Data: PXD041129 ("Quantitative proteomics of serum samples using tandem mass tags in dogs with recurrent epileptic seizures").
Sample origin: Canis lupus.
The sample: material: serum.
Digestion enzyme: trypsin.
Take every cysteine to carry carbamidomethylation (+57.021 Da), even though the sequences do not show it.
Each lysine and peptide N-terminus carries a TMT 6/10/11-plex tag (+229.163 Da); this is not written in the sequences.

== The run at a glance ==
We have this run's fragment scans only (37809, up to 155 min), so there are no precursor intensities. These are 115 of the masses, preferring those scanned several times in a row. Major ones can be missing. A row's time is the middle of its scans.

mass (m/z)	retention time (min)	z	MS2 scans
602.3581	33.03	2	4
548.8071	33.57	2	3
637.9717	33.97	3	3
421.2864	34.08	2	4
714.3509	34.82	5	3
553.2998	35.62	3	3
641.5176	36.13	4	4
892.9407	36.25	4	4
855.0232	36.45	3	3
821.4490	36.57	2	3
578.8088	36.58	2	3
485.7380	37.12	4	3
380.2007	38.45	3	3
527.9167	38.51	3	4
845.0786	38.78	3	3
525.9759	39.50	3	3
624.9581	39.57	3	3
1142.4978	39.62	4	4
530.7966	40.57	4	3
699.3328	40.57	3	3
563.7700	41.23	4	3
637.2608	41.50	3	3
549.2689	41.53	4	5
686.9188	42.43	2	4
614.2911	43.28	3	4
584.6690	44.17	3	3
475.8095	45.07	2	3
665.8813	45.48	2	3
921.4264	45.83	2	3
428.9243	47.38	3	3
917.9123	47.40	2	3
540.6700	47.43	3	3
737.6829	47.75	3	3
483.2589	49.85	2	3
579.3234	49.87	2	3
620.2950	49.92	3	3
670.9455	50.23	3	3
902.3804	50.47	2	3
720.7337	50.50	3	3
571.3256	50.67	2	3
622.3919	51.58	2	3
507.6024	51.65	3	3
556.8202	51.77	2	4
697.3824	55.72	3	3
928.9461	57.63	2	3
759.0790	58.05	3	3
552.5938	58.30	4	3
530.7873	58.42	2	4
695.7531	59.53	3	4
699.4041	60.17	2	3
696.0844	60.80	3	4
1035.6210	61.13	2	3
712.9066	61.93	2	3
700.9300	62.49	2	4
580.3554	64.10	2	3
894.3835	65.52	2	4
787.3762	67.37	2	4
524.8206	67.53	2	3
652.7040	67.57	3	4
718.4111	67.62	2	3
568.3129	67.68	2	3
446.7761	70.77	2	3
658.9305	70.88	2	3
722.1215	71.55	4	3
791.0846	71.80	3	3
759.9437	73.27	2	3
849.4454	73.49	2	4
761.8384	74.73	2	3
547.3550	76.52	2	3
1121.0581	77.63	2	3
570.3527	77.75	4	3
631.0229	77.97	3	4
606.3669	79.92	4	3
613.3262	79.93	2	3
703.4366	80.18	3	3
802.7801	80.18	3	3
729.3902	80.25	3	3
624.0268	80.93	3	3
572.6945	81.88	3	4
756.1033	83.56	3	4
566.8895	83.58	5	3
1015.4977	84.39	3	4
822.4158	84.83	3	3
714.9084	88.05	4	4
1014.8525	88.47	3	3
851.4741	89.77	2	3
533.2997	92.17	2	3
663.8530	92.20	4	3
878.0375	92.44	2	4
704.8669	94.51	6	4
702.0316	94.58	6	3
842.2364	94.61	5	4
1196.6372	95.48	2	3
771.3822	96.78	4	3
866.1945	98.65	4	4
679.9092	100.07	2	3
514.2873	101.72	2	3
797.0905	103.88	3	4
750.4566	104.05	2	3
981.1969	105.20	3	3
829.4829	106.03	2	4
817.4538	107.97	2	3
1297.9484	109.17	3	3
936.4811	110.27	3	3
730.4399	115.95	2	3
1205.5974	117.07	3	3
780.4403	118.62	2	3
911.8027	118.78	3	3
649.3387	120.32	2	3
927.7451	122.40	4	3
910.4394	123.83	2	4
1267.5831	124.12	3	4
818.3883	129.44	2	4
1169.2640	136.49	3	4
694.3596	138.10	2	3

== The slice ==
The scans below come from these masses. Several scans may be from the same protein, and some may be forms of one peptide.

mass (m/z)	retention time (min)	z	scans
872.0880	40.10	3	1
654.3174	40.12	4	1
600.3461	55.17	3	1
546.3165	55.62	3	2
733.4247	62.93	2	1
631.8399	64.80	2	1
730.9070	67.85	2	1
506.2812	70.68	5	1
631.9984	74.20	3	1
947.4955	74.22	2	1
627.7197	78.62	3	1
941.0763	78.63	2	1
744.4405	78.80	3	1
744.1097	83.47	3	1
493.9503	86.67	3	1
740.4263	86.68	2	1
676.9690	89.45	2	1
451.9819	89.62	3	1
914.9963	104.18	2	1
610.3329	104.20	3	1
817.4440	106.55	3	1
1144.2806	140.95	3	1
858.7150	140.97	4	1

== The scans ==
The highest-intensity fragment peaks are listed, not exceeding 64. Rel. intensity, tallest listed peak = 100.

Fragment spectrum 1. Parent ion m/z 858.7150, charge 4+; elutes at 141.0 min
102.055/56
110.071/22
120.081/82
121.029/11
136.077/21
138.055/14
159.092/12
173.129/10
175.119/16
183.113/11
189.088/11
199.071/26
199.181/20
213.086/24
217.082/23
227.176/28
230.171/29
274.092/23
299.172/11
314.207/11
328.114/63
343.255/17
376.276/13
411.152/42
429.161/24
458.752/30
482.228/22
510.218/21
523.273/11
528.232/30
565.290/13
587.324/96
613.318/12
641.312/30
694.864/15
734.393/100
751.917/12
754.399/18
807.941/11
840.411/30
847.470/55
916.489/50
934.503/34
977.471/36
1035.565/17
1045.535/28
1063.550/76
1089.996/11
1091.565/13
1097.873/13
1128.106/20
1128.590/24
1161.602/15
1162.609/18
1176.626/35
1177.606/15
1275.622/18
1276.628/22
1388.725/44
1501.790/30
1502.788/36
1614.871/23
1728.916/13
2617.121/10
Candidate: IEDFLSELPDDTVLLLLNAIHFQGFWR picked at isotope +1
P(correct): 0.99
Protein: Serpin family F member 2 (SERPINF2, A0A8I3P3Z6)
Peak labels: y1 175.12 | y4 565.29 | y6 840.41 | y7 977.47 | y9 1161.60 | y10 1275.62 | y11²⁺ 694.86 | y12 1501.79 | y13 1614.87 | y13²⁺ 807.94 | y19²⁺ 1128.11 | b1 343.26 | b3 587.32 | b4 734.39 | b5 847.47 | b6 934.50 | b7 1063.55 | b8 1176.63 | b10 1388.73 | b6-H2O 916.49 | b7-H2O 1045.54 | SE-CO internal 189.09 | SE-H2O internal 199.07 | LL-CO internal 199.18 | PD internal 213.09 | SE internal 217.08 | LL internal 227.18 | LNA internal 299.17 | TVL internal 314.21 | PDD internal 328.11 | PDDT internal 429.16 | PDDTV internal 528.23 | PDDTVL internal 641.31 | imm E 102.06 | imm H 110.07 | imm F 120.08 | imm W 159.09 | tag ion 230.17 | y9 isotope 1162.61 | y10 isotope 1276.63 | y12 isotope 1502.79

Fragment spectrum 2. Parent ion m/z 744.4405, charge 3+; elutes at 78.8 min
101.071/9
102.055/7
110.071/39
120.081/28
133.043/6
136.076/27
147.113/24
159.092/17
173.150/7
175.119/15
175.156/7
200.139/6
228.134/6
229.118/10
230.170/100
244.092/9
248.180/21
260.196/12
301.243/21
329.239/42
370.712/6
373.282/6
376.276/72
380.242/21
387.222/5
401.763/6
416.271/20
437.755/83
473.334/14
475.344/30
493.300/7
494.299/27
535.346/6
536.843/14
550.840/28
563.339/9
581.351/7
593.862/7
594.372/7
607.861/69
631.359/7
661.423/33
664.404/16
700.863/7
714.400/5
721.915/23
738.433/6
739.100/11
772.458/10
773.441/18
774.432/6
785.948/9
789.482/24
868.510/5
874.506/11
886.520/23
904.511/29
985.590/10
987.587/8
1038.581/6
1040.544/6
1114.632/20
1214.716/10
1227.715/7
Candidate: KGDDLLNIN[Deamidated]QWVK
P(correct): 0.99
Protein: Serpin family F member 2 (SERPINF2, A0A8I3P3Z6)
Peak labels: y1 376.28 | y2 475.34 | y3 661.42 | y4 789.48 | y5 904.51 | b3²⁺ 380.24 | b4 874.51 | b4²⁺ 437.76 | b5 987.59 | b5²⁺ 494.30 | b6²⁺ 550.84 | b7 1214.72 | b7²⁺ 607.86 | b8²⁺ 664.40 | b9²⁺ 721.92 | b10²⁺ 785.95 | y4-NH3 772.46 | precursor-H2O³⁺ 738.43 | LN-CO internal 200.14 | LN internal 228.13 | DL internal 229.12 | N[Deamidated]Q internal 244.09 | imm Q 101.07 | imm W 159.09 | tag ion 230.17

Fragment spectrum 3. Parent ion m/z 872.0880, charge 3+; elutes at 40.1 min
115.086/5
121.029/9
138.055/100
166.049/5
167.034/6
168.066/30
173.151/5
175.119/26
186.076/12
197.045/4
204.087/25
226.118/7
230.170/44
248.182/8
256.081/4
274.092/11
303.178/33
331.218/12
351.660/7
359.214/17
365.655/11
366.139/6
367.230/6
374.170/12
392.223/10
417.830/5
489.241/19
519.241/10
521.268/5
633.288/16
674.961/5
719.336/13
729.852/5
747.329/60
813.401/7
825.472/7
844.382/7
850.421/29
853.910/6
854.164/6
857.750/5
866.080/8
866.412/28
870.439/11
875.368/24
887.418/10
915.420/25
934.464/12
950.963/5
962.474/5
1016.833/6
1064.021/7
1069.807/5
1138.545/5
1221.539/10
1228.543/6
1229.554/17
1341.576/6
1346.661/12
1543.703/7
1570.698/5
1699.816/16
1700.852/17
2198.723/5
Candidate: ECNNPAPQQGGKPCEGEQR
P(correct): 0.99
Protein: Complement component C6 (C6, A0A8I3MKJ7)
Peak labels: y1 175.12 | y2 303.18 | y4 489.24 | y7 875.37 | y10 1346.66 | y13 1699.82 | y13²⁺ 850.42 | y15²⁺ 934.46 | b1 359.21 | b2 519.24 | b3 633.29 | b4 747.33 | b5 844.38 | b6 915.42 | b12²⁺ 870.44 | a1 331.22 | a4 719.34 | a6 887.42 | precursor-H2O³⁺ 866.08 | precursor-NH3³⁺ 866.41 | PQ internal 226.12 | PQQGGK internal 825.47 | tag ion 230.17

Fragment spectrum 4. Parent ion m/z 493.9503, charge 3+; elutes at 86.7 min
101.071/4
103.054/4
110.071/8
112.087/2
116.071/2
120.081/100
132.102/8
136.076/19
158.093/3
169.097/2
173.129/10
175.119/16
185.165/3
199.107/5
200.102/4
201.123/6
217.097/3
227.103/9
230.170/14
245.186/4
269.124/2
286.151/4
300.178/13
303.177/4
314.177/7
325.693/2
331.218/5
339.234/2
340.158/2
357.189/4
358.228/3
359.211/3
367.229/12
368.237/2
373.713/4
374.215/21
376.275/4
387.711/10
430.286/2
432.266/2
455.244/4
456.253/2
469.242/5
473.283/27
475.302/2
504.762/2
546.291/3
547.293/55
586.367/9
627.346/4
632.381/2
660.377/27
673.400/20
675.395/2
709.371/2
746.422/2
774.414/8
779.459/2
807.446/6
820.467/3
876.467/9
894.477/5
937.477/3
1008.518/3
Candidate: TTDLFSLVAQR
P(correct): 0.99
Protein: Serpin family F member 2 (SERPINF2, A0A8I3P3Z6)
Peak labels: y1 175.12 | y2 303.18 | y3 374.22 | y4 473.28 | y5 586.37 | y6 673.40 | y7 820.47 | b1 331.22 | b2 432.27 | b3 547.29 | b4 660.38 | b5 807.45 | b6 894.48 | y1-NH3 158.09 | y2-NH3 286.15 | y3-NH3 357.19 | y4-NH3 456.25 | b6-H2O 876.47 | a4 632.38 | SL-CO internal 173.13 | AQ internal 200.10 | SL internal 201.12 | imm Q 101.07 | imm R-NH3 112.09 | imm F 120.08 | tag ion 230.17

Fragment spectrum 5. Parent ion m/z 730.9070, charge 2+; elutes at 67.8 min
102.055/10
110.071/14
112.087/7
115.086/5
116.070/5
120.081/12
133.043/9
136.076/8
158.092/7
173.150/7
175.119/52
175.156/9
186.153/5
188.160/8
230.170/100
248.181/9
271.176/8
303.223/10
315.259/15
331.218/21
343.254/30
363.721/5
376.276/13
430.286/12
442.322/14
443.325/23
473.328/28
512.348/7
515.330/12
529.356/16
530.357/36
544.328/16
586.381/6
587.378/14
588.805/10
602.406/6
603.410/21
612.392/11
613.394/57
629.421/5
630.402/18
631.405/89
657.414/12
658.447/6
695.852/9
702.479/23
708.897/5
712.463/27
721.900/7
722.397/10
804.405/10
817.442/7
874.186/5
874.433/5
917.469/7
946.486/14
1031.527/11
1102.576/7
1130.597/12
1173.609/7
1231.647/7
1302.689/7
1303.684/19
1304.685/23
Candidate: TVNICEVGAIR
P(correct): 0.99
Protein: Complement component C6 (C6, A0A8I3MKJ7)
Peak labels: y1 175.12 | y5 515.33 | y7 804.41 | y9 1031.53 | y10 1130.60 | b1 331.22 | b2 430.29 | b3 544.33 | b4 657.41 | b5 817.44 | b6 946.49 | b8 1102.58 | b9 1173.61 | y1-NH3 158.09 | y2-NH3 271.18 | a1 303.22 | a4 629.42 | precursor-H2O²⁺ 721.90 | precursor-NH3²⁺ 722.40 | imm E 102.06 | imm R-NH3 112.09 | imm C(cam) 133.04 | tag ion 230.17

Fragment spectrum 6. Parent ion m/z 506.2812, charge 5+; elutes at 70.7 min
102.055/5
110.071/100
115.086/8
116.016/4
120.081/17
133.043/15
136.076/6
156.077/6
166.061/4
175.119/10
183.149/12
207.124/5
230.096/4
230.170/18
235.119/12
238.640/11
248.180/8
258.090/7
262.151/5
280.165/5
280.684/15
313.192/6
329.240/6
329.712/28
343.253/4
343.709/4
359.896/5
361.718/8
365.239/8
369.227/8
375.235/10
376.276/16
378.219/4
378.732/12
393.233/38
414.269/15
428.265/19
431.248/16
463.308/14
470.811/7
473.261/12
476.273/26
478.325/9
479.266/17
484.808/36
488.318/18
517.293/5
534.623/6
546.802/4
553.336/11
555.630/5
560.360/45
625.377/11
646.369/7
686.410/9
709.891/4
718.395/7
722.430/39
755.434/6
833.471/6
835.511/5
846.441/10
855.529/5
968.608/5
Candidate: RLEQVLHADSGPCLPHLLSR
P(correct): 0.99
Protein: Serpin family F member 2 (SERPINF2, A0A8I3P3Z6)
Peak labels: y1 175.12 | y2 262.15 | y3 375.24 | y4 488.32 | y5 625.38 | y5²⁺ 313.19 | y6 722.43 | y6²⁺ 361.72 | y7 835.51 | y9²⁺ 546.80 | b4²⁺ 378.73 | b5 855.53 | b5²⁺ 428.27 | b6 968.61 | b6²⁺ 484.81 | b7²⁺ 553.34 | b7³⁺ 369.23 | b9²⁺ 646.37 | b9³⁺ 431.25 | b11²⁺ 718.40 | b11³⁺ 479.27 | PH-CO internal 207.12 | PC-CO internal 230.10 | PH internal 235.12 | PC internal 258.09 | imm E 102.06 | imm H 110.07 | imm C(cam) 133.04 | tag ion 230.17

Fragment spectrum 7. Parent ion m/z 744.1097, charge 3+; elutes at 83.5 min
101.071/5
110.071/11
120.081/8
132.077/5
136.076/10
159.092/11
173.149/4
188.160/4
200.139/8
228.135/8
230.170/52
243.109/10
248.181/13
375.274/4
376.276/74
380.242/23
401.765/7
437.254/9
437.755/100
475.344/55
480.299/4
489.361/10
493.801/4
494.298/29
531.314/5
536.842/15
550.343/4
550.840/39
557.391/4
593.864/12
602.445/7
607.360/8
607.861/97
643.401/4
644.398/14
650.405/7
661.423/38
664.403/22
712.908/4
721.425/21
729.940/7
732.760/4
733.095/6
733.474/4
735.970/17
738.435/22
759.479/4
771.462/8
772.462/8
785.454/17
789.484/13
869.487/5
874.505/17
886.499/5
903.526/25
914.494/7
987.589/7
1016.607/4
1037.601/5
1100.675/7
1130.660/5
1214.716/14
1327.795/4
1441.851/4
Against scan 2, the neutral mass is about 0.99 Da lighter. The peaks in common include scan 2's b6²⁺, b7, b7²⁺, b8²⁺, y1, y2, y3 and y4. Moved by the same mass, divided by the ion's charge: that scan's b9²⁺ to 721.43, b10²⁺ to 785.45, y5 to 903.53.
Candidate: KGDDLLNINQWVK
P(correct): 0.99
Protein: Serpin family F member 2 (SERPINF2, A0A8I3P3Z6)
Peak labels: y1 376.28 | y2 475.34 | y3 661.42 | y4 789.48 | y5 903.53 | y6 1016.61 | y7 1130.66 | b3 759.48 | b3²⁺ 380.24 | b4 874.51 | b4²⁺ 437.76 | b5 987.59 | b5²⁺ 494.30 | b6 1100.68 | b6²⁺ 550.84 | b7 1214.72 | b7²⁺ 607.86 | b8 1327.80 | b8²⁺ 664.40 | b9 1441.85 | b9²⁺ 721.43 | b10²⁺ 785.45 | y3-NH3 644.40 | y4-NH3 772.46 | y5-NH3 886.50 | b9-NH3²⁺ 712.91 | b11-H2O²⁺ 869.49 | precursor-NH3³⁺ 738.44 | LN-CO internal 200.14 | LN internal 228.14 | NQ internal 243.11 | imm Q 101.07 | imm W 159.09 | tag ion 230.17

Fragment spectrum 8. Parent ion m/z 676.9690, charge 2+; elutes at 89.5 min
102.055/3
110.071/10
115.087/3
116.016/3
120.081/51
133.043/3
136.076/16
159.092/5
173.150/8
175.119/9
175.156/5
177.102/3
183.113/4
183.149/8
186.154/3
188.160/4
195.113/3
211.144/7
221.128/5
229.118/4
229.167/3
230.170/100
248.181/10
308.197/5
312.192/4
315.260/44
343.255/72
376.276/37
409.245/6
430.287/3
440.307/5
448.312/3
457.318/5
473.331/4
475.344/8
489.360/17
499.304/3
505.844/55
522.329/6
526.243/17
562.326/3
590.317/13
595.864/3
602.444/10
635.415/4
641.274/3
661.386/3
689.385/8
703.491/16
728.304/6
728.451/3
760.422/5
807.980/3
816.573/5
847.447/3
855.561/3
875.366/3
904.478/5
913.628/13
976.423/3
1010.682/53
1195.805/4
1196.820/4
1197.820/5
Candidate: LPPLTLLK
P(correct): 0.99
Protein: Serpin family F member 2 (SERPINF2, A0A8I3P3Z6)
Peak labels: y1 376.28 | y2 489.36 | y3 602.44 | y4 703.49 | y5 816.57 | y6 913.63 | y6²⁺ 457.32 | y7 1010.68 | y7²⁺ 505.84 | b1 343.26 | b2 440.31 | y6-H2O²⁺ 448.31 | a1 315.26 | PL-CO internal 183.15 | PP internal 195.11 | PL internal 211.14 | PPL internal 308.20 | PLT internal 312.19 | PPLT internal 409.25 | PPLTL internal 522.33 | PPLTLL internal 635.42 | tag ion 230.17

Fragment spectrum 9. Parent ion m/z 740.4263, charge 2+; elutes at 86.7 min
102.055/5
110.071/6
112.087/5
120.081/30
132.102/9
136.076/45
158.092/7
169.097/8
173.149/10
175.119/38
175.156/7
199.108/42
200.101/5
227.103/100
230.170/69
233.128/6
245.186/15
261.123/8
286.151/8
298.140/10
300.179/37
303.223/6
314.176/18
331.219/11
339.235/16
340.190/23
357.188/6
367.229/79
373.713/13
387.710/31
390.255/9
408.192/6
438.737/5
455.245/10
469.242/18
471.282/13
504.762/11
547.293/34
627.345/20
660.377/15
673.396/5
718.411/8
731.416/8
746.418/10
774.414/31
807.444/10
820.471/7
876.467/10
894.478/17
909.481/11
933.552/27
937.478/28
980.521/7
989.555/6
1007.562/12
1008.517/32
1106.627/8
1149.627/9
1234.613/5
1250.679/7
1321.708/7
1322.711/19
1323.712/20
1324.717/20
The same neutral mass as scan 4, in a different charge state and at about the same time. Shared peaks include scan 4's b1, b3, b4, b5, b6, y1, y6 and y7.
Candidate: TTDLFSLVAQR
P(correct): 0.99
Protein: Serpin family F member 2 (SERPINF2, A0A8I3P3Z6)
Peak labels: y1 175.12 | y6 673.40 | y7 820.47 | y8 933.55 | y10 1149.63 | b1 331.22 | b3 547.29 | b4 660.38 | b5 807.44 | b6 894.48 | b7 1007.56 | b8 1106.63 | y1-NH3 158.09 | y2-NH3 286.15 | y3-NH3 357.19 | b6-H2O 876.47 | b7-H2O 989.56 | a1 303.22 | precursor-H2O²⁺ 731.42 | imm R-NH3 112.09 | imm F 120.08 | tag ion 230.17

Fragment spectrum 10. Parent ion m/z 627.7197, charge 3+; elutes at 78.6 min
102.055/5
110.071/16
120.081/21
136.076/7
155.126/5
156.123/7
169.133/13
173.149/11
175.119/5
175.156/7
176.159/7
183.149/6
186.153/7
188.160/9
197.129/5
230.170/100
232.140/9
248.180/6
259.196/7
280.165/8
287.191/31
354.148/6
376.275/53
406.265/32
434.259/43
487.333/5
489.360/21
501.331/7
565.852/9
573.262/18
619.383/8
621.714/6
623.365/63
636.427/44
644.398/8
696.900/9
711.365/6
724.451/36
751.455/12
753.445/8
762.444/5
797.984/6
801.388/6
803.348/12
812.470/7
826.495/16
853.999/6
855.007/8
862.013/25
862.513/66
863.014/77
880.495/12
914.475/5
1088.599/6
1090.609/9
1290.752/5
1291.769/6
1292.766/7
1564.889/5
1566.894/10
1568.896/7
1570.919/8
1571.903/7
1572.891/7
Candidate: GFPIKEDFLK
P(correct): 0.99
Protein: Serpin family F member 2 (SERPINF2, A0A8I3P3Z6)
Peak labels: y1 376.28 | y2 489.36 | y3 636.43 | y4 751.46 | y5 880.50 | y6²⁺ 619.38 | y8²⁺ 724.45 | y9²⁺ 797.98 | b1 287.19 | b2 434.26 | b4 644.40 | b5²⁺ 501.33 | b6²⁺ 565.85 | b7²⁺ 623.37 | b8²⁺ 696.90 | b9²⁺ 753.45 | a1 259.20 | a2 406.27 | precursor-H2O³⁺ 621.71 | PIKED internal 812.47 | imm E 102.06 | imm F 120.08 | tag ion 230.17

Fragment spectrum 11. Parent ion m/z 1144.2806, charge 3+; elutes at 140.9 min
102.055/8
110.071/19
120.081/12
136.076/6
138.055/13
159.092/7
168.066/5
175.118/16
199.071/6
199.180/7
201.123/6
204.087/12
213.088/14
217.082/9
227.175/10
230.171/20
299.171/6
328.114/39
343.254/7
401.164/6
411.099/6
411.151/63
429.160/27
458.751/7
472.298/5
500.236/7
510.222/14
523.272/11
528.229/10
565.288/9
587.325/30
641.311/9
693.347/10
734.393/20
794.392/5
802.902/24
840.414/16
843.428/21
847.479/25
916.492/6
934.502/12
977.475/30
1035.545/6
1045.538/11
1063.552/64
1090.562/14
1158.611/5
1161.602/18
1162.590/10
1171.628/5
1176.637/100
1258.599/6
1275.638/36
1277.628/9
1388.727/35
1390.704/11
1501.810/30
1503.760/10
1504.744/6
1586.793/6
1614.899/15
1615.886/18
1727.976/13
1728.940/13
Candidate: IEDFLSELPDDTVLLLLNAIHFQGFWR
P(correct): 0.99
Protein: Serpin family F member 2 (SERPINF2, A0A8I3P3Z6)
Peak labels: y1 175.12 | y4 565.29 | y5 693.35 | y6 840.41 | y7 977.48 | y8 1090.56 | y9 1161.60 | y10 1275.64 | y12 1501.81 | y13 1614.90 | y14 1727.98 | b1 343.25 | b2 472.30 | b3 587.33 | b4 734.39 | b5 847.48 | b6 934.50 | b7 1063.55 | b8 1176.64 | b10 1388.73 | b11 1503.76 | b6-H2O 916.49 | b7-H2O 1045.54 | b12-H2O 1586.79 | SE-H2O internal 199.07 | LL-CO internal 199.18 | LS internal 201.12 | PD internal 213.09 | SE internal 217.08 | LL internal 227.18 | LNA internal 299.17 | PDD internal 328.11 | PDDT internal 429.16 | PDDTV internal 528.23 | PDDTVL internal 641.31 | imm E 102.06 | imm H 110.07 | imm F 120.08 | imm W 159.09 | tag ion 230.17

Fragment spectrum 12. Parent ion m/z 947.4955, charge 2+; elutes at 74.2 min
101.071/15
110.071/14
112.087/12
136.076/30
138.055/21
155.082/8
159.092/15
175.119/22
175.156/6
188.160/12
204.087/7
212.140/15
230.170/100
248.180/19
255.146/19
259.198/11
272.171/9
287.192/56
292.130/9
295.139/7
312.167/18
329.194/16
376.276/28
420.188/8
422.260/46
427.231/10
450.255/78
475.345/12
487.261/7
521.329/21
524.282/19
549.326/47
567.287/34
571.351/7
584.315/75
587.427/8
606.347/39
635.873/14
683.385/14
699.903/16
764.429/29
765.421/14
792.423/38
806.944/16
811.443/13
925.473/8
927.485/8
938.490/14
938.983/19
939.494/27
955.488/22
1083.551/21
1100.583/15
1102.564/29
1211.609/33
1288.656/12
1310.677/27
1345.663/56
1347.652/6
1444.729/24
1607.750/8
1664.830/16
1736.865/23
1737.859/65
Candidate: GYVGWYQQVPGTGPR
P(correct): 0.75
Peak labels: y1 175.12 | y2 272.17 | y3 329.19 | y5 487.26 | y6 584.32 | y7 683.39 | y8 811.44 | y9 939.49 | y10 1102.56 | y11 1288.66 | y12 1345.66 | y13 1444.73 | b1 287.19 | b2 450.26 | b3 549.33 | b4 606.35 | b5 792.42 | b6 955.49 | b7 1083.55 | b8 1211.61 | b9 1310.68 | y2-NH3 255.15 | y3-NH3 312.17 | y6-NH3 567.29 | a1 259.20 | a2 422.26 | a3 521.33 | a5 764.43 | precursor-H2O²⁺ 938.49 | precursor-NH3²⁺ 938.98 | PG internal 155.08 | YQ internal 292.13 | YQQ internal 420.19 | imm Q 101.07 | imm R-NH3 112.09 | imm Y 136.08 | imm W 159.09 | tag ion 230.17

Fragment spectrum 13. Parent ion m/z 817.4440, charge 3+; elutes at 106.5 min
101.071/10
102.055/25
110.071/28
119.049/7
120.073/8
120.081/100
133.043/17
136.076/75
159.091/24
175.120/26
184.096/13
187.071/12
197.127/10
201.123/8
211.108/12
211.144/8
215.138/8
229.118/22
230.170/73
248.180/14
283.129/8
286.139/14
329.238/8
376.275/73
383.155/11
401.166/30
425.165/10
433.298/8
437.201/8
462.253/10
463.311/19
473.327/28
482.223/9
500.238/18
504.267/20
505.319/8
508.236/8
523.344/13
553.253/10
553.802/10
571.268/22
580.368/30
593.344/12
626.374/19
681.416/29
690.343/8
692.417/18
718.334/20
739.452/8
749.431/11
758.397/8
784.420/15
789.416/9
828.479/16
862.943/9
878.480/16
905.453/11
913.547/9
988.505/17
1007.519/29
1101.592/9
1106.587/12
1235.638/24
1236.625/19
Candidate: LYSVGEEVEILCFTGFK picked at isotope +1
P(correct): 0.99
Protein: Complement component C6 (C6, A0A8I3MKJ7)
Peak labels: y1 376.28 | y2 523.34 | y3 580.37 | y4 681.42 | y5 828.48 | y6 988.51 | y7 1101.59 | b3 593.34 | b4 692.42 | b5 749.43 | b6 878.48 | b7 1007.52 | b8 1106.59 | b9 1235.64 | GE internal 187.07 | EV-CO internal 201.12 | EV-H2O internal 211.11 | EV internal 229.12 | VGE internal 286.14 | imm E 102.06 | imm F 120.08 | imm C(cam) 133.04 | imm Y 136.08 | tag ion 230.17

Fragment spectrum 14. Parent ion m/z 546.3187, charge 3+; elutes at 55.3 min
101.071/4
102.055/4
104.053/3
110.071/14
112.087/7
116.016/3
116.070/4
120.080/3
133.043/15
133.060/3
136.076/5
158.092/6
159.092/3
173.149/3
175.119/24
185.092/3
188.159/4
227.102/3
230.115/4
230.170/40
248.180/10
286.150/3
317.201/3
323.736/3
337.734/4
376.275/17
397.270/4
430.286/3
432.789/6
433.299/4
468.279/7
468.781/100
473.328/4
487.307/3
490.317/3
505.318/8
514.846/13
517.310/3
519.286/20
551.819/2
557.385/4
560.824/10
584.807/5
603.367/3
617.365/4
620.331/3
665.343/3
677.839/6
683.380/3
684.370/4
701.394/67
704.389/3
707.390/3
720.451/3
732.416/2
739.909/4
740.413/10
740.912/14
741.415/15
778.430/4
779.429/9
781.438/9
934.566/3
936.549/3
Candidate: SKFDPSLTQR
P(correct): 0.99
Protein: Serpin family F member 2 (SERPINF2, A0A8I3P3Z6)
Peak labels: y1 175.12 | y4 517.31 | y6 701.39 | b1 317.20 | b2²⁺ 337.73 | b4 936.55 | b4²⁺ 468.78 | b6²⁺ 560.82 | b7²⁺ 617.37 | y1-NH3 158.09 | y2-NH3 286.15 | y6-H2O 683.38 | y6-NH3 684.37 | b6-H2O²⁺ 551.82 | PS internal 185.09 | TQ internal 230.12 | imm Q 101.07 | imm R-NH3 112.09 | imm F 120.08 | tag ion 230.17

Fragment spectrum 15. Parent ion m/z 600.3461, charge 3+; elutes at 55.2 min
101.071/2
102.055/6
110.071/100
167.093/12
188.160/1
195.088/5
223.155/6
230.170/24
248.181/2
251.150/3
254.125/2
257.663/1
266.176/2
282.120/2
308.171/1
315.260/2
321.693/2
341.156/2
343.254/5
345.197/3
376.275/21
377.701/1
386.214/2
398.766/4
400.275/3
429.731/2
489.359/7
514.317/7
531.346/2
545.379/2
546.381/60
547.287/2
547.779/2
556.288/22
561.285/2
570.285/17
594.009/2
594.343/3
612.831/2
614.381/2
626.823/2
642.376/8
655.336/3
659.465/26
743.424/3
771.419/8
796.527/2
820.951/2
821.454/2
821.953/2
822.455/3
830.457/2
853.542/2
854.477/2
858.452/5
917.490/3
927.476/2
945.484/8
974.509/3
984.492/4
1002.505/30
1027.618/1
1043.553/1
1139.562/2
Candidate: LGNQESSGHIGLK picked at isotope +1
P(correct): 0.99
Protein: Serpin family F member 2 (SERPINF2, A0A8I3P3Z6)
Peak labels: y1 376.28 | y2 489.36 | y3 546.38 | y4 659.47 | y5 796.53 | y5²⁺ 398.77 | y6 853.54 | b1 343.25 | b2 400.28 | b3 514.32 | b4 642.38 | b5 771.42 | b6 858.45 | b7 945.48 | b8 1002.51 | b9 1139.56 | b9²⁺ 570.29 | b10²⁺ 626.82 | b11²⁺ 655.34 | b7-H2O 927.48 | b8-H2O 984.49 | b9-H2O²⁺ 561.29 | a1 315.26 | a4 614.38 | a5 743.42 | a6 830.46 | a7 917.49 | a8 974.51 | precursor-H2O³⁺ 594.01 | GH-CO internal 167.09 | GH internal 195.09 | HI-CO internal 223.16 | HI internal 251.15 | SGH internal 282.12 | GHI internal 308.17 | imm Q 101.07 | imm E 102.06 | imm H 110.07 | tag ion 230.17 | precursor-H2O³⁺ isotope 594.34

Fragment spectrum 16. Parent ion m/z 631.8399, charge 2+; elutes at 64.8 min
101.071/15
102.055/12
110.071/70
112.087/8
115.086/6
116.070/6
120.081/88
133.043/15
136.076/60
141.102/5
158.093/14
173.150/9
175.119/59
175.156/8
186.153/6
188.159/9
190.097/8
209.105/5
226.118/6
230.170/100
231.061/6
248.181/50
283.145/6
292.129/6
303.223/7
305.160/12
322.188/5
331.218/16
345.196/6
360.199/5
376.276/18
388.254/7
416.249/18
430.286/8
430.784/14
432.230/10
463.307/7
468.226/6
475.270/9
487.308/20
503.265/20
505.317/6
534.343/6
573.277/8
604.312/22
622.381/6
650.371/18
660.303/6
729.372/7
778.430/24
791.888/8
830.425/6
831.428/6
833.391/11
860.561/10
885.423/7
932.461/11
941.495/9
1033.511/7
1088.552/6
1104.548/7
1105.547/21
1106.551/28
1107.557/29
Candidate: TVGYQYFR
P(correct): 0.99
Protein: Complement component C6 (C6, A0A8I3MKJ7)
Peak labels: y1 175.12 | y2 322.19 | y6 833.39 | y7 932.46 | b1 331.22 | b2 430.29 | b3 487.31 | b4 650.37 | b5 778.43 | b6 941.50 | b7 1088.55 | y1-NH3 158.09 | y2-NH3 305.16 | y3-NH3 468.23 | a1 303.22 | imm Q 101.07 | imm R-NH3 112.09 | imm F 120.08 | imm Y 136.08 | tag ion 230.17

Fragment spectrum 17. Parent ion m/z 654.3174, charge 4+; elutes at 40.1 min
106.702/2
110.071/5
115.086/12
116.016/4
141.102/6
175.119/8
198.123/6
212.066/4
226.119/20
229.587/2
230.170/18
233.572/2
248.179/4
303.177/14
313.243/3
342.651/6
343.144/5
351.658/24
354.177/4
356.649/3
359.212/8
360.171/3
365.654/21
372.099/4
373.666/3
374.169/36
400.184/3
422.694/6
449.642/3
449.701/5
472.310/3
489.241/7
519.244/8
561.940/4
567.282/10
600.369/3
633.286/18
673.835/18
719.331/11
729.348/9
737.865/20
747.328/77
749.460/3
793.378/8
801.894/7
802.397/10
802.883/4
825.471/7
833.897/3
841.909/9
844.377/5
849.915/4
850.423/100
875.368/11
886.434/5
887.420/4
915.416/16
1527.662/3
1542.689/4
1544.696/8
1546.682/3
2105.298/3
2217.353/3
Same neutral mass as scan 3, in a different charge state and at about the same time. Recurring here: scan 3's b4, b5, b6, y1, y2, y4, y7 and y13²⁺.
Candidate: ECNNPAPQQGGKPCEGEQR
P(correct): 0.99
Protein: Complement component C6 (C6, A0A8I3MKJ7)
Peak labels: y1 175.12 | y2 303.18 | y4 489.24 | y7 875.37 | y10²⁺ 673.84 | y11²⁺ 737.87 | y12²⁺ 801.89 | y13²⁺ 850.42 | y13³⁺ 567.28 | b1 359.21 | b2 519.24 | b3 633.29 | b4 747.33 | b5 844.38 | b6 915.42 | y11-NH3²⁺ 729.35 | y12-NH3²⁺ 793.38 | y13-NH3²⁺ 841.91 | a4 719.33 | a6 887.42 | PQ-CO internal 198.12 | PQ internal 226.12 | PQQ internal 354.18 | GGK internal 472.31 | QGGK internal 600.37 | PQQGGK internal 825.47 | tag ion 230.17 | y12²⁺ isotope 802.40

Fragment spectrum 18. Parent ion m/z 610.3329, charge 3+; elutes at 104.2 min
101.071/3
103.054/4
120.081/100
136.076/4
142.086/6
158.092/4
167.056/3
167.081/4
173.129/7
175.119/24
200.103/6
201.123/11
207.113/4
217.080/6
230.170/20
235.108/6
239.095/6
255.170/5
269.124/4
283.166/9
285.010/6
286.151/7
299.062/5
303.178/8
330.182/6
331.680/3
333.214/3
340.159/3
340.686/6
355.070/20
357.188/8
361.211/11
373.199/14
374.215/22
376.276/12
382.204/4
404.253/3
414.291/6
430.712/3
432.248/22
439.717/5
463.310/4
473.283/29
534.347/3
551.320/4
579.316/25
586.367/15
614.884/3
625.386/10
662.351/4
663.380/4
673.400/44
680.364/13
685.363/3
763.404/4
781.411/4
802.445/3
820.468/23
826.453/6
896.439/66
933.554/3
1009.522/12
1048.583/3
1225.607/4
Relative to scan 9, the neutral mass is about 349.14 Da heavier. Recurring here: that scan's y1, y6, y7 and y8. Moved by the same mass: that scan's b1 to 680.36 (b4 here), b3 to 896.44 (b6 here), b4 to 1009.52 (b7 here).
Candidate: MAFTTDLFSLVAQR
P(correct): 0.99
Protein: Serpin family F member 2 (SERPINF2, A0A8I3P3Z6)
Peak labels: y1 175.12 | y2 303.18 | y3 374.22 | y4 473.28 | y5 586.37 | y6 673.40 | y7 820.47 | y8 933.55 | y9 1048.58 | b1 361.21 | b2 432.25 | b3 579.32 | b4 680.36 | b5 781.41 | b6 896.44 | b7 1009.52 | y1-NH3 158.09 | y2-NH3 286.15 | y3-NH3 357.19 | b4-H2O 662.35 | b5-H2O 763.40 | b9-H2O 1225.61 | a1 333.21 | a2 404.25 | a3 551.32 | SL-CO internal 173.13 | AQ internal 200.10 | SL internal 201.12 | FS-CO internal 207.11 | TD internal 217.08 | FS internal 235.11 | imm Q 101.07 | imm F 120.08 | tag ion 230.17

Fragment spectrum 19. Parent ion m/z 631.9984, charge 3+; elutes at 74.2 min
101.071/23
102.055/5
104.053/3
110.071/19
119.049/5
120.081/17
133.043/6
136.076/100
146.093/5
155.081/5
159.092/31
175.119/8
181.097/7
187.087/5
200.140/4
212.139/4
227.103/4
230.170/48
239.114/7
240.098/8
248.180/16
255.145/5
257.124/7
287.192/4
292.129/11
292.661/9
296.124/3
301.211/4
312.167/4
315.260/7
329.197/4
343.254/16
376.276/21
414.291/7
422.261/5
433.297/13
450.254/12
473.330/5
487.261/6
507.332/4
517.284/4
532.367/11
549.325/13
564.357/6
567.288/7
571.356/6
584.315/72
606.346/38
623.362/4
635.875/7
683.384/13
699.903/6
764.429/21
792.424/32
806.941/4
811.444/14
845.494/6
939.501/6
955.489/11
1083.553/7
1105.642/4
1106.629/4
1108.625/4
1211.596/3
Candidate: GYVGWYQQVPGTGPR
P(correct): 0.75
Peak labels: y1 175.12 | y3 329.20 | y5 487.26 | y6 584.32 | y6²⁺ 292.66 | y7 683.38 | y8 811.44 | y9 939.50 | b1 287.19 | b2 450.25 | b3 549.33 | b4 606.35 | b5 792.42 | b6 955.49 | b7 1083.55 | b8 1211.60 | y2-NH3 255.15 | y3-NH3 312.17 | y6-NH3 567.29 | a2 422.26 | a5 764.43 | PG internal 155.08 | QQ internal 257.12 | YQ internal 292.13 | imm Q 101.07 | imm Y 136.08 | imm W 159.09 | tag ion 230.17

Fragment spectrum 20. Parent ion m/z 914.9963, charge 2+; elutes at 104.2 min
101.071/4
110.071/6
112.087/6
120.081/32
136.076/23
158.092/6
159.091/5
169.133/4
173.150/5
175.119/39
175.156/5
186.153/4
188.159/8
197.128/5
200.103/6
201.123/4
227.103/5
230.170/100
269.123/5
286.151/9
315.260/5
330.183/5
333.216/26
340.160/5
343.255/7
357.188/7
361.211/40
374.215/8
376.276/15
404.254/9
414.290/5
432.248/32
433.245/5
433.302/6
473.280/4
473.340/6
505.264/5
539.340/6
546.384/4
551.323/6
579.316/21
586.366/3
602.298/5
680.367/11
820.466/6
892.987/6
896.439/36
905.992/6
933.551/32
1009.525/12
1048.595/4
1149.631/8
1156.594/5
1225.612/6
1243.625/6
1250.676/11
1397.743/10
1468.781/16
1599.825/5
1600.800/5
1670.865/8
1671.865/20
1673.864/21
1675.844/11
Same neutral mass as scan 18, at another charge and at about the same time. Recurring here: scan 18's b6, b7, y1, y3, y4, y5, y7 and y8.
Candidate: MAFTTDLFSLVAQR
P(correct): 0.99
Protein: Serpin family F member 2 (SERPINF2, A0A8I3P3Z6)
Peak labels: y1 175.12 | y3 374.22 | y4 473.28 | y5 586.37 | y7 820.47 | y8 933.55 | y10 1149.63 | y11 1250.68 | y12 1397.74 | y13 1468.78 | b1 361.21 | b2 432.25 | b3 579.32 | b4 680.37 | b6 896.44 | b7 1009.53 | b8 1156.59 | b9 1243.63 | y1-NH3 158.09 | y2-NH3 286.15 | y3-NH3 357.19 | b9-H2O 1225.61 | a1 333.22 | a2 404.25 | a3 551.32 | precursor-H2O²⁺ 905.99 | AQ internal 200.10 | SL internal 201.12 | imm Q 101.07 | imm R-NH3 112.09 | imm F 120.08 | tag ion 230.17

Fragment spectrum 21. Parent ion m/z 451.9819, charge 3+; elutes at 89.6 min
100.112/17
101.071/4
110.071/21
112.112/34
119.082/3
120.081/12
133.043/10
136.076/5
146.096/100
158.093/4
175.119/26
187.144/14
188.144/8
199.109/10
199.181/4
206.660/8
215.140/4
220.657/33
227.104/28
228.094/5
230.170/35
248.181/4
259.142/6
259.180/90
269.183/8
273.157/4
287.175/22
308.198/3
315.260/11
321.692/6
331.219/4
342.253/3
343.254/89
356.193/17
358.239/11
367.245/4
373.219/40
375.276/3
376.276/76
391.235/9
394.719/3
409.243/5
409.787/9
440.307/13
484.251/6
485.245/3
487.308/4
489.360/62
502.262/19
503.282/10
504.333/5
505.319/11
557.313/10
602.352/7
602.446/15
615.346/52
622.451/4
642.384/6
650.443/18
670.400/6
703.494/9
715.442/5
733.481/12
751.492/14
Candidate: LPPLTLLK picked at isotope +1
P(correct): 0.99
Protein: Serpin family F member 2 (SERPINF2, A0A8I3P3Z6)
Peak labels: y1 376.28 | y2 489.36 | y3 602.45 | y4 703.49 | b1 343.25 | b2 440.31 | b4 650.44 | b5 751.49 | b5-H2O 733.48 | a1 315.26 | a4 622.45 | PPL internal 308.20 | PPLT internal 409.24 | tag ion 230.17

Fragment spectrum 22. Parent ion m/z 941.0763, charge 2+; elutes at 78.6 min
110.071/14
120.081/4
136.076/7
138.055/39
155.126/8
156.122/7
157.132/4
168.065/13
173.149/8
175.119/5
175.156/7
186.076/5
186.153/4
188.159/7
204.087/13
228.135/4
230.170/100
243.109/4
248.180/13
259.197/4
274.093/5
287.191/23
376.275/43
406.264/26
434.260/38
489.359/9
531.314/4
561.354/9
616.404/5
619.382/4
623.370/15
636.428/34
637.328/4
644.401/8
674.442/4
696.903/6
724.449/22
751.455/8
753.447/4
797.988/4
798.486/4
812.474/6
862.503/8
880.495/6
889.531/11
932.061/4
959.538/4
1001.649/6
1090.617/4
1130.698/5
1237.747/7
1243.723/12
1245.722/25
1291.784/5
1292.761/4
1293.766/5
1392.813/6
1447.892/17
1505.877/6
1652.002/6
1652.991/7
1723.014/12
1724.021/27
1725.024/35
The same neutral mass as scan 10, at another charge and at about the same time. Shared peaks include scan 10's y1, y2, y3, y4, y5, y6²⁺, y8²⁺ and y9²⁺.
Candidate: GFPIKEDFLK
P(correct): 0.99
Protein: Serpin family F member 2 (SERPINF2, A0A8I3P3Z6)
Peak labels: y1 376.28 | y2 489.36 | y3 636.43 | y4 751.46 | y5 880.50 | y6 1237.75 | y6²⁺ 619.38 | y8 1447.89 | y8²⁺ 724.45 | y9²⁺ 797.99 | b1 287.19 | b2 434.26 | b3 531.31 | b4 644.40 | b5 1001.65 | b6 1130.70 | b7 1245.72 | b7²⁺ 623.37 | b8²⁺ 696.90 | b9 1505.88 | b9²⁺ 753.45 | a1 259.20 | a2 406.26 | a4 616.40 | precursor-H2O²⁺ 932.06 | PIKED internal 812.47 | PIKEDF internal 959.54 | imm F 120.08 | tag ion 230.17 | y9²⁺ isotope 798.49

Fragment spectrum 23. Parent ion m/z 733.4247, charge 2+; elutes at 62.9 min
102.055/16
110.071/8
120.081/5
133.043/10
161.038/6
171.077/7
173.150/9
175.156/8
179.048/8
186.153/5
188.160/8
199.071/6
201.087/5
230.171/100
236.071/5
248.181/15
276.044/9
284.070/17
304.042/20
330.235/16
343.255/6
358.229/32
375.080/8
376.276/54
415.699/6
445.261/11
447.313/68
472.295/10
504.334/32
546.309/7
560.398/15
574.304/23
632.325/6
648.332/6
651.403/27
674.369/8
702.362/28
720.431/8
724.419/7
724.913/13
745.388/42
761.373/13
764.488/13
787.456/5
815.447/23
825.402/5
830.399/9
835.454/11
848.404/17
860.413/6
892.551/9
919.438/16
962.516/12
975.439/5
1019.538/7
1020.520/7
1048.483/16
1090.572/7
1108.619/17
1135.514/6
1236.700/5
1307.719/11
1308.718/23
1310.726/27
Candidate: QSEQLFGAK
P(correct): 0.99
Protein: Serpin family F member 2 (SERPINF2, A0A8I3P3Z6)
Peak labels: y1 376.28 | y2 447.31 | y3 504.33 | y4 651.40 | y5 764.49 | y6 892.55 | y8 1108.62 | b1 358.23 | b2 445.26 | b3 574.30 | b4 702.36 | b5 815.45 | b6 962.52 | b7 1019.54 | b8 1090.57 | a1 330.24 | a3 546.31 | a4 674.37 | a5 787.46 | precursor-H2O²⁺ 724.42 | precursor-NH3²⁺ 724.91 | imm E 102.06 | imm F 120.08 | tag ion 230.17

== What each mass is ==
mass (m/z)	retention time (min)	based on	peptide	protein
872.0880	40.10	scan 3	ECNNPAPQQGGKPCEGEQR	Complement component C6 (A0A8I3MKJ7)
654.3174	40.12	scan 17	ECNNPAPQQGGKPCEGEQR	Complement component C6 (A0A8I3MKJ7)
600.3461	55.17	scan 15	LGNQESSGHIGLK picked at isotope +1	SERPINF2
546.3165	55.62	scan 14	SKFDPSLTQR	SERPINF2
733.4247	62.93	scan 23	QSEQLFGAK	SERPINF2
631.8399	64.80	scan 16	TVGYQYFR	Complement component C6 (A0A8I3MKJ7)
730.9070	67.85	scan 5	TVNICEVGAIR	Complement component C6 (A0A8I3MKJ7)
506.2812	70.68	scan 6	RLEQVLHADSGPCLPHLLSR	SERPINF2
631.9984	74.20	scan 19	GYVGWYQQVPGTGPR (uncertain)	-
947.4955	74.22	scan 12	GYVGWYQQVPGTGPR (uncertain)	-
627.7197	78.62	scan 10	GFPIKEDFLK	SERPINF2
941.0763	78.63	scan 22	GFPIKEDFLK	SERPINF2
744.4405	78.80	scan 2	KGDDLLNIN[Deamidated]QWVK	SERPINF2
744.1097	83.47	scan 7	KGDDLLNINQWVK	SERPINF2
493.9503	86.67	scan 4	TTDLFSLVAQR	SERPINF2
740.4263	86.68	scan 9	TTDLFSLVAQR	SERPINF2
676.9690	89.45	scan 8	LPPLTLLK	SERPINF2
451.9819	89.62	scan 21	LPPLTLLK picked at isotope +1	SERPINF2
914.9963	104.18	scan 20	MAFTTDLFSLVAQR	SERPINF2
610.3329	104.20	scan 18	MAFTTDLFSLVAQR	SERPINF2
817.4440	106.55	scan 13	LYSVGEEVEILCFTGFK picked at isotope +1	Complement component C6 (A0A8I3MKJ7)
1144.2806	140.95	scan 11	IEDFLSELPDDTVLLLLNAIHFQGFWR	SERPINF2
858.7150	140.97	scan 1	IEDFLSELPDDTVLLLLNAIHFQGFWR picked at isotope +1	SERPINF2

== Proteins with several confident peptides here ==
- Scans 1, 2, 4, 6, 7, 8, 9, 10, 11, 14, 15, 18, 20, 21, 22 and 23: 10 peptides of Serpin family F member 2 (SERPINF2, A0A8I3P3Z6). These scans cover residues 108-128, 151-164, 195-214, 235-253, 261-273 and 280-316 of its 555 residues.
- Scans 3, 5, 13, 16 and 17: 4 peptides of Complement component C6 (C6, A0A8I3MKJ7). These scans cover residues 610-628, 683-707 and 930-940 of its 956 residues.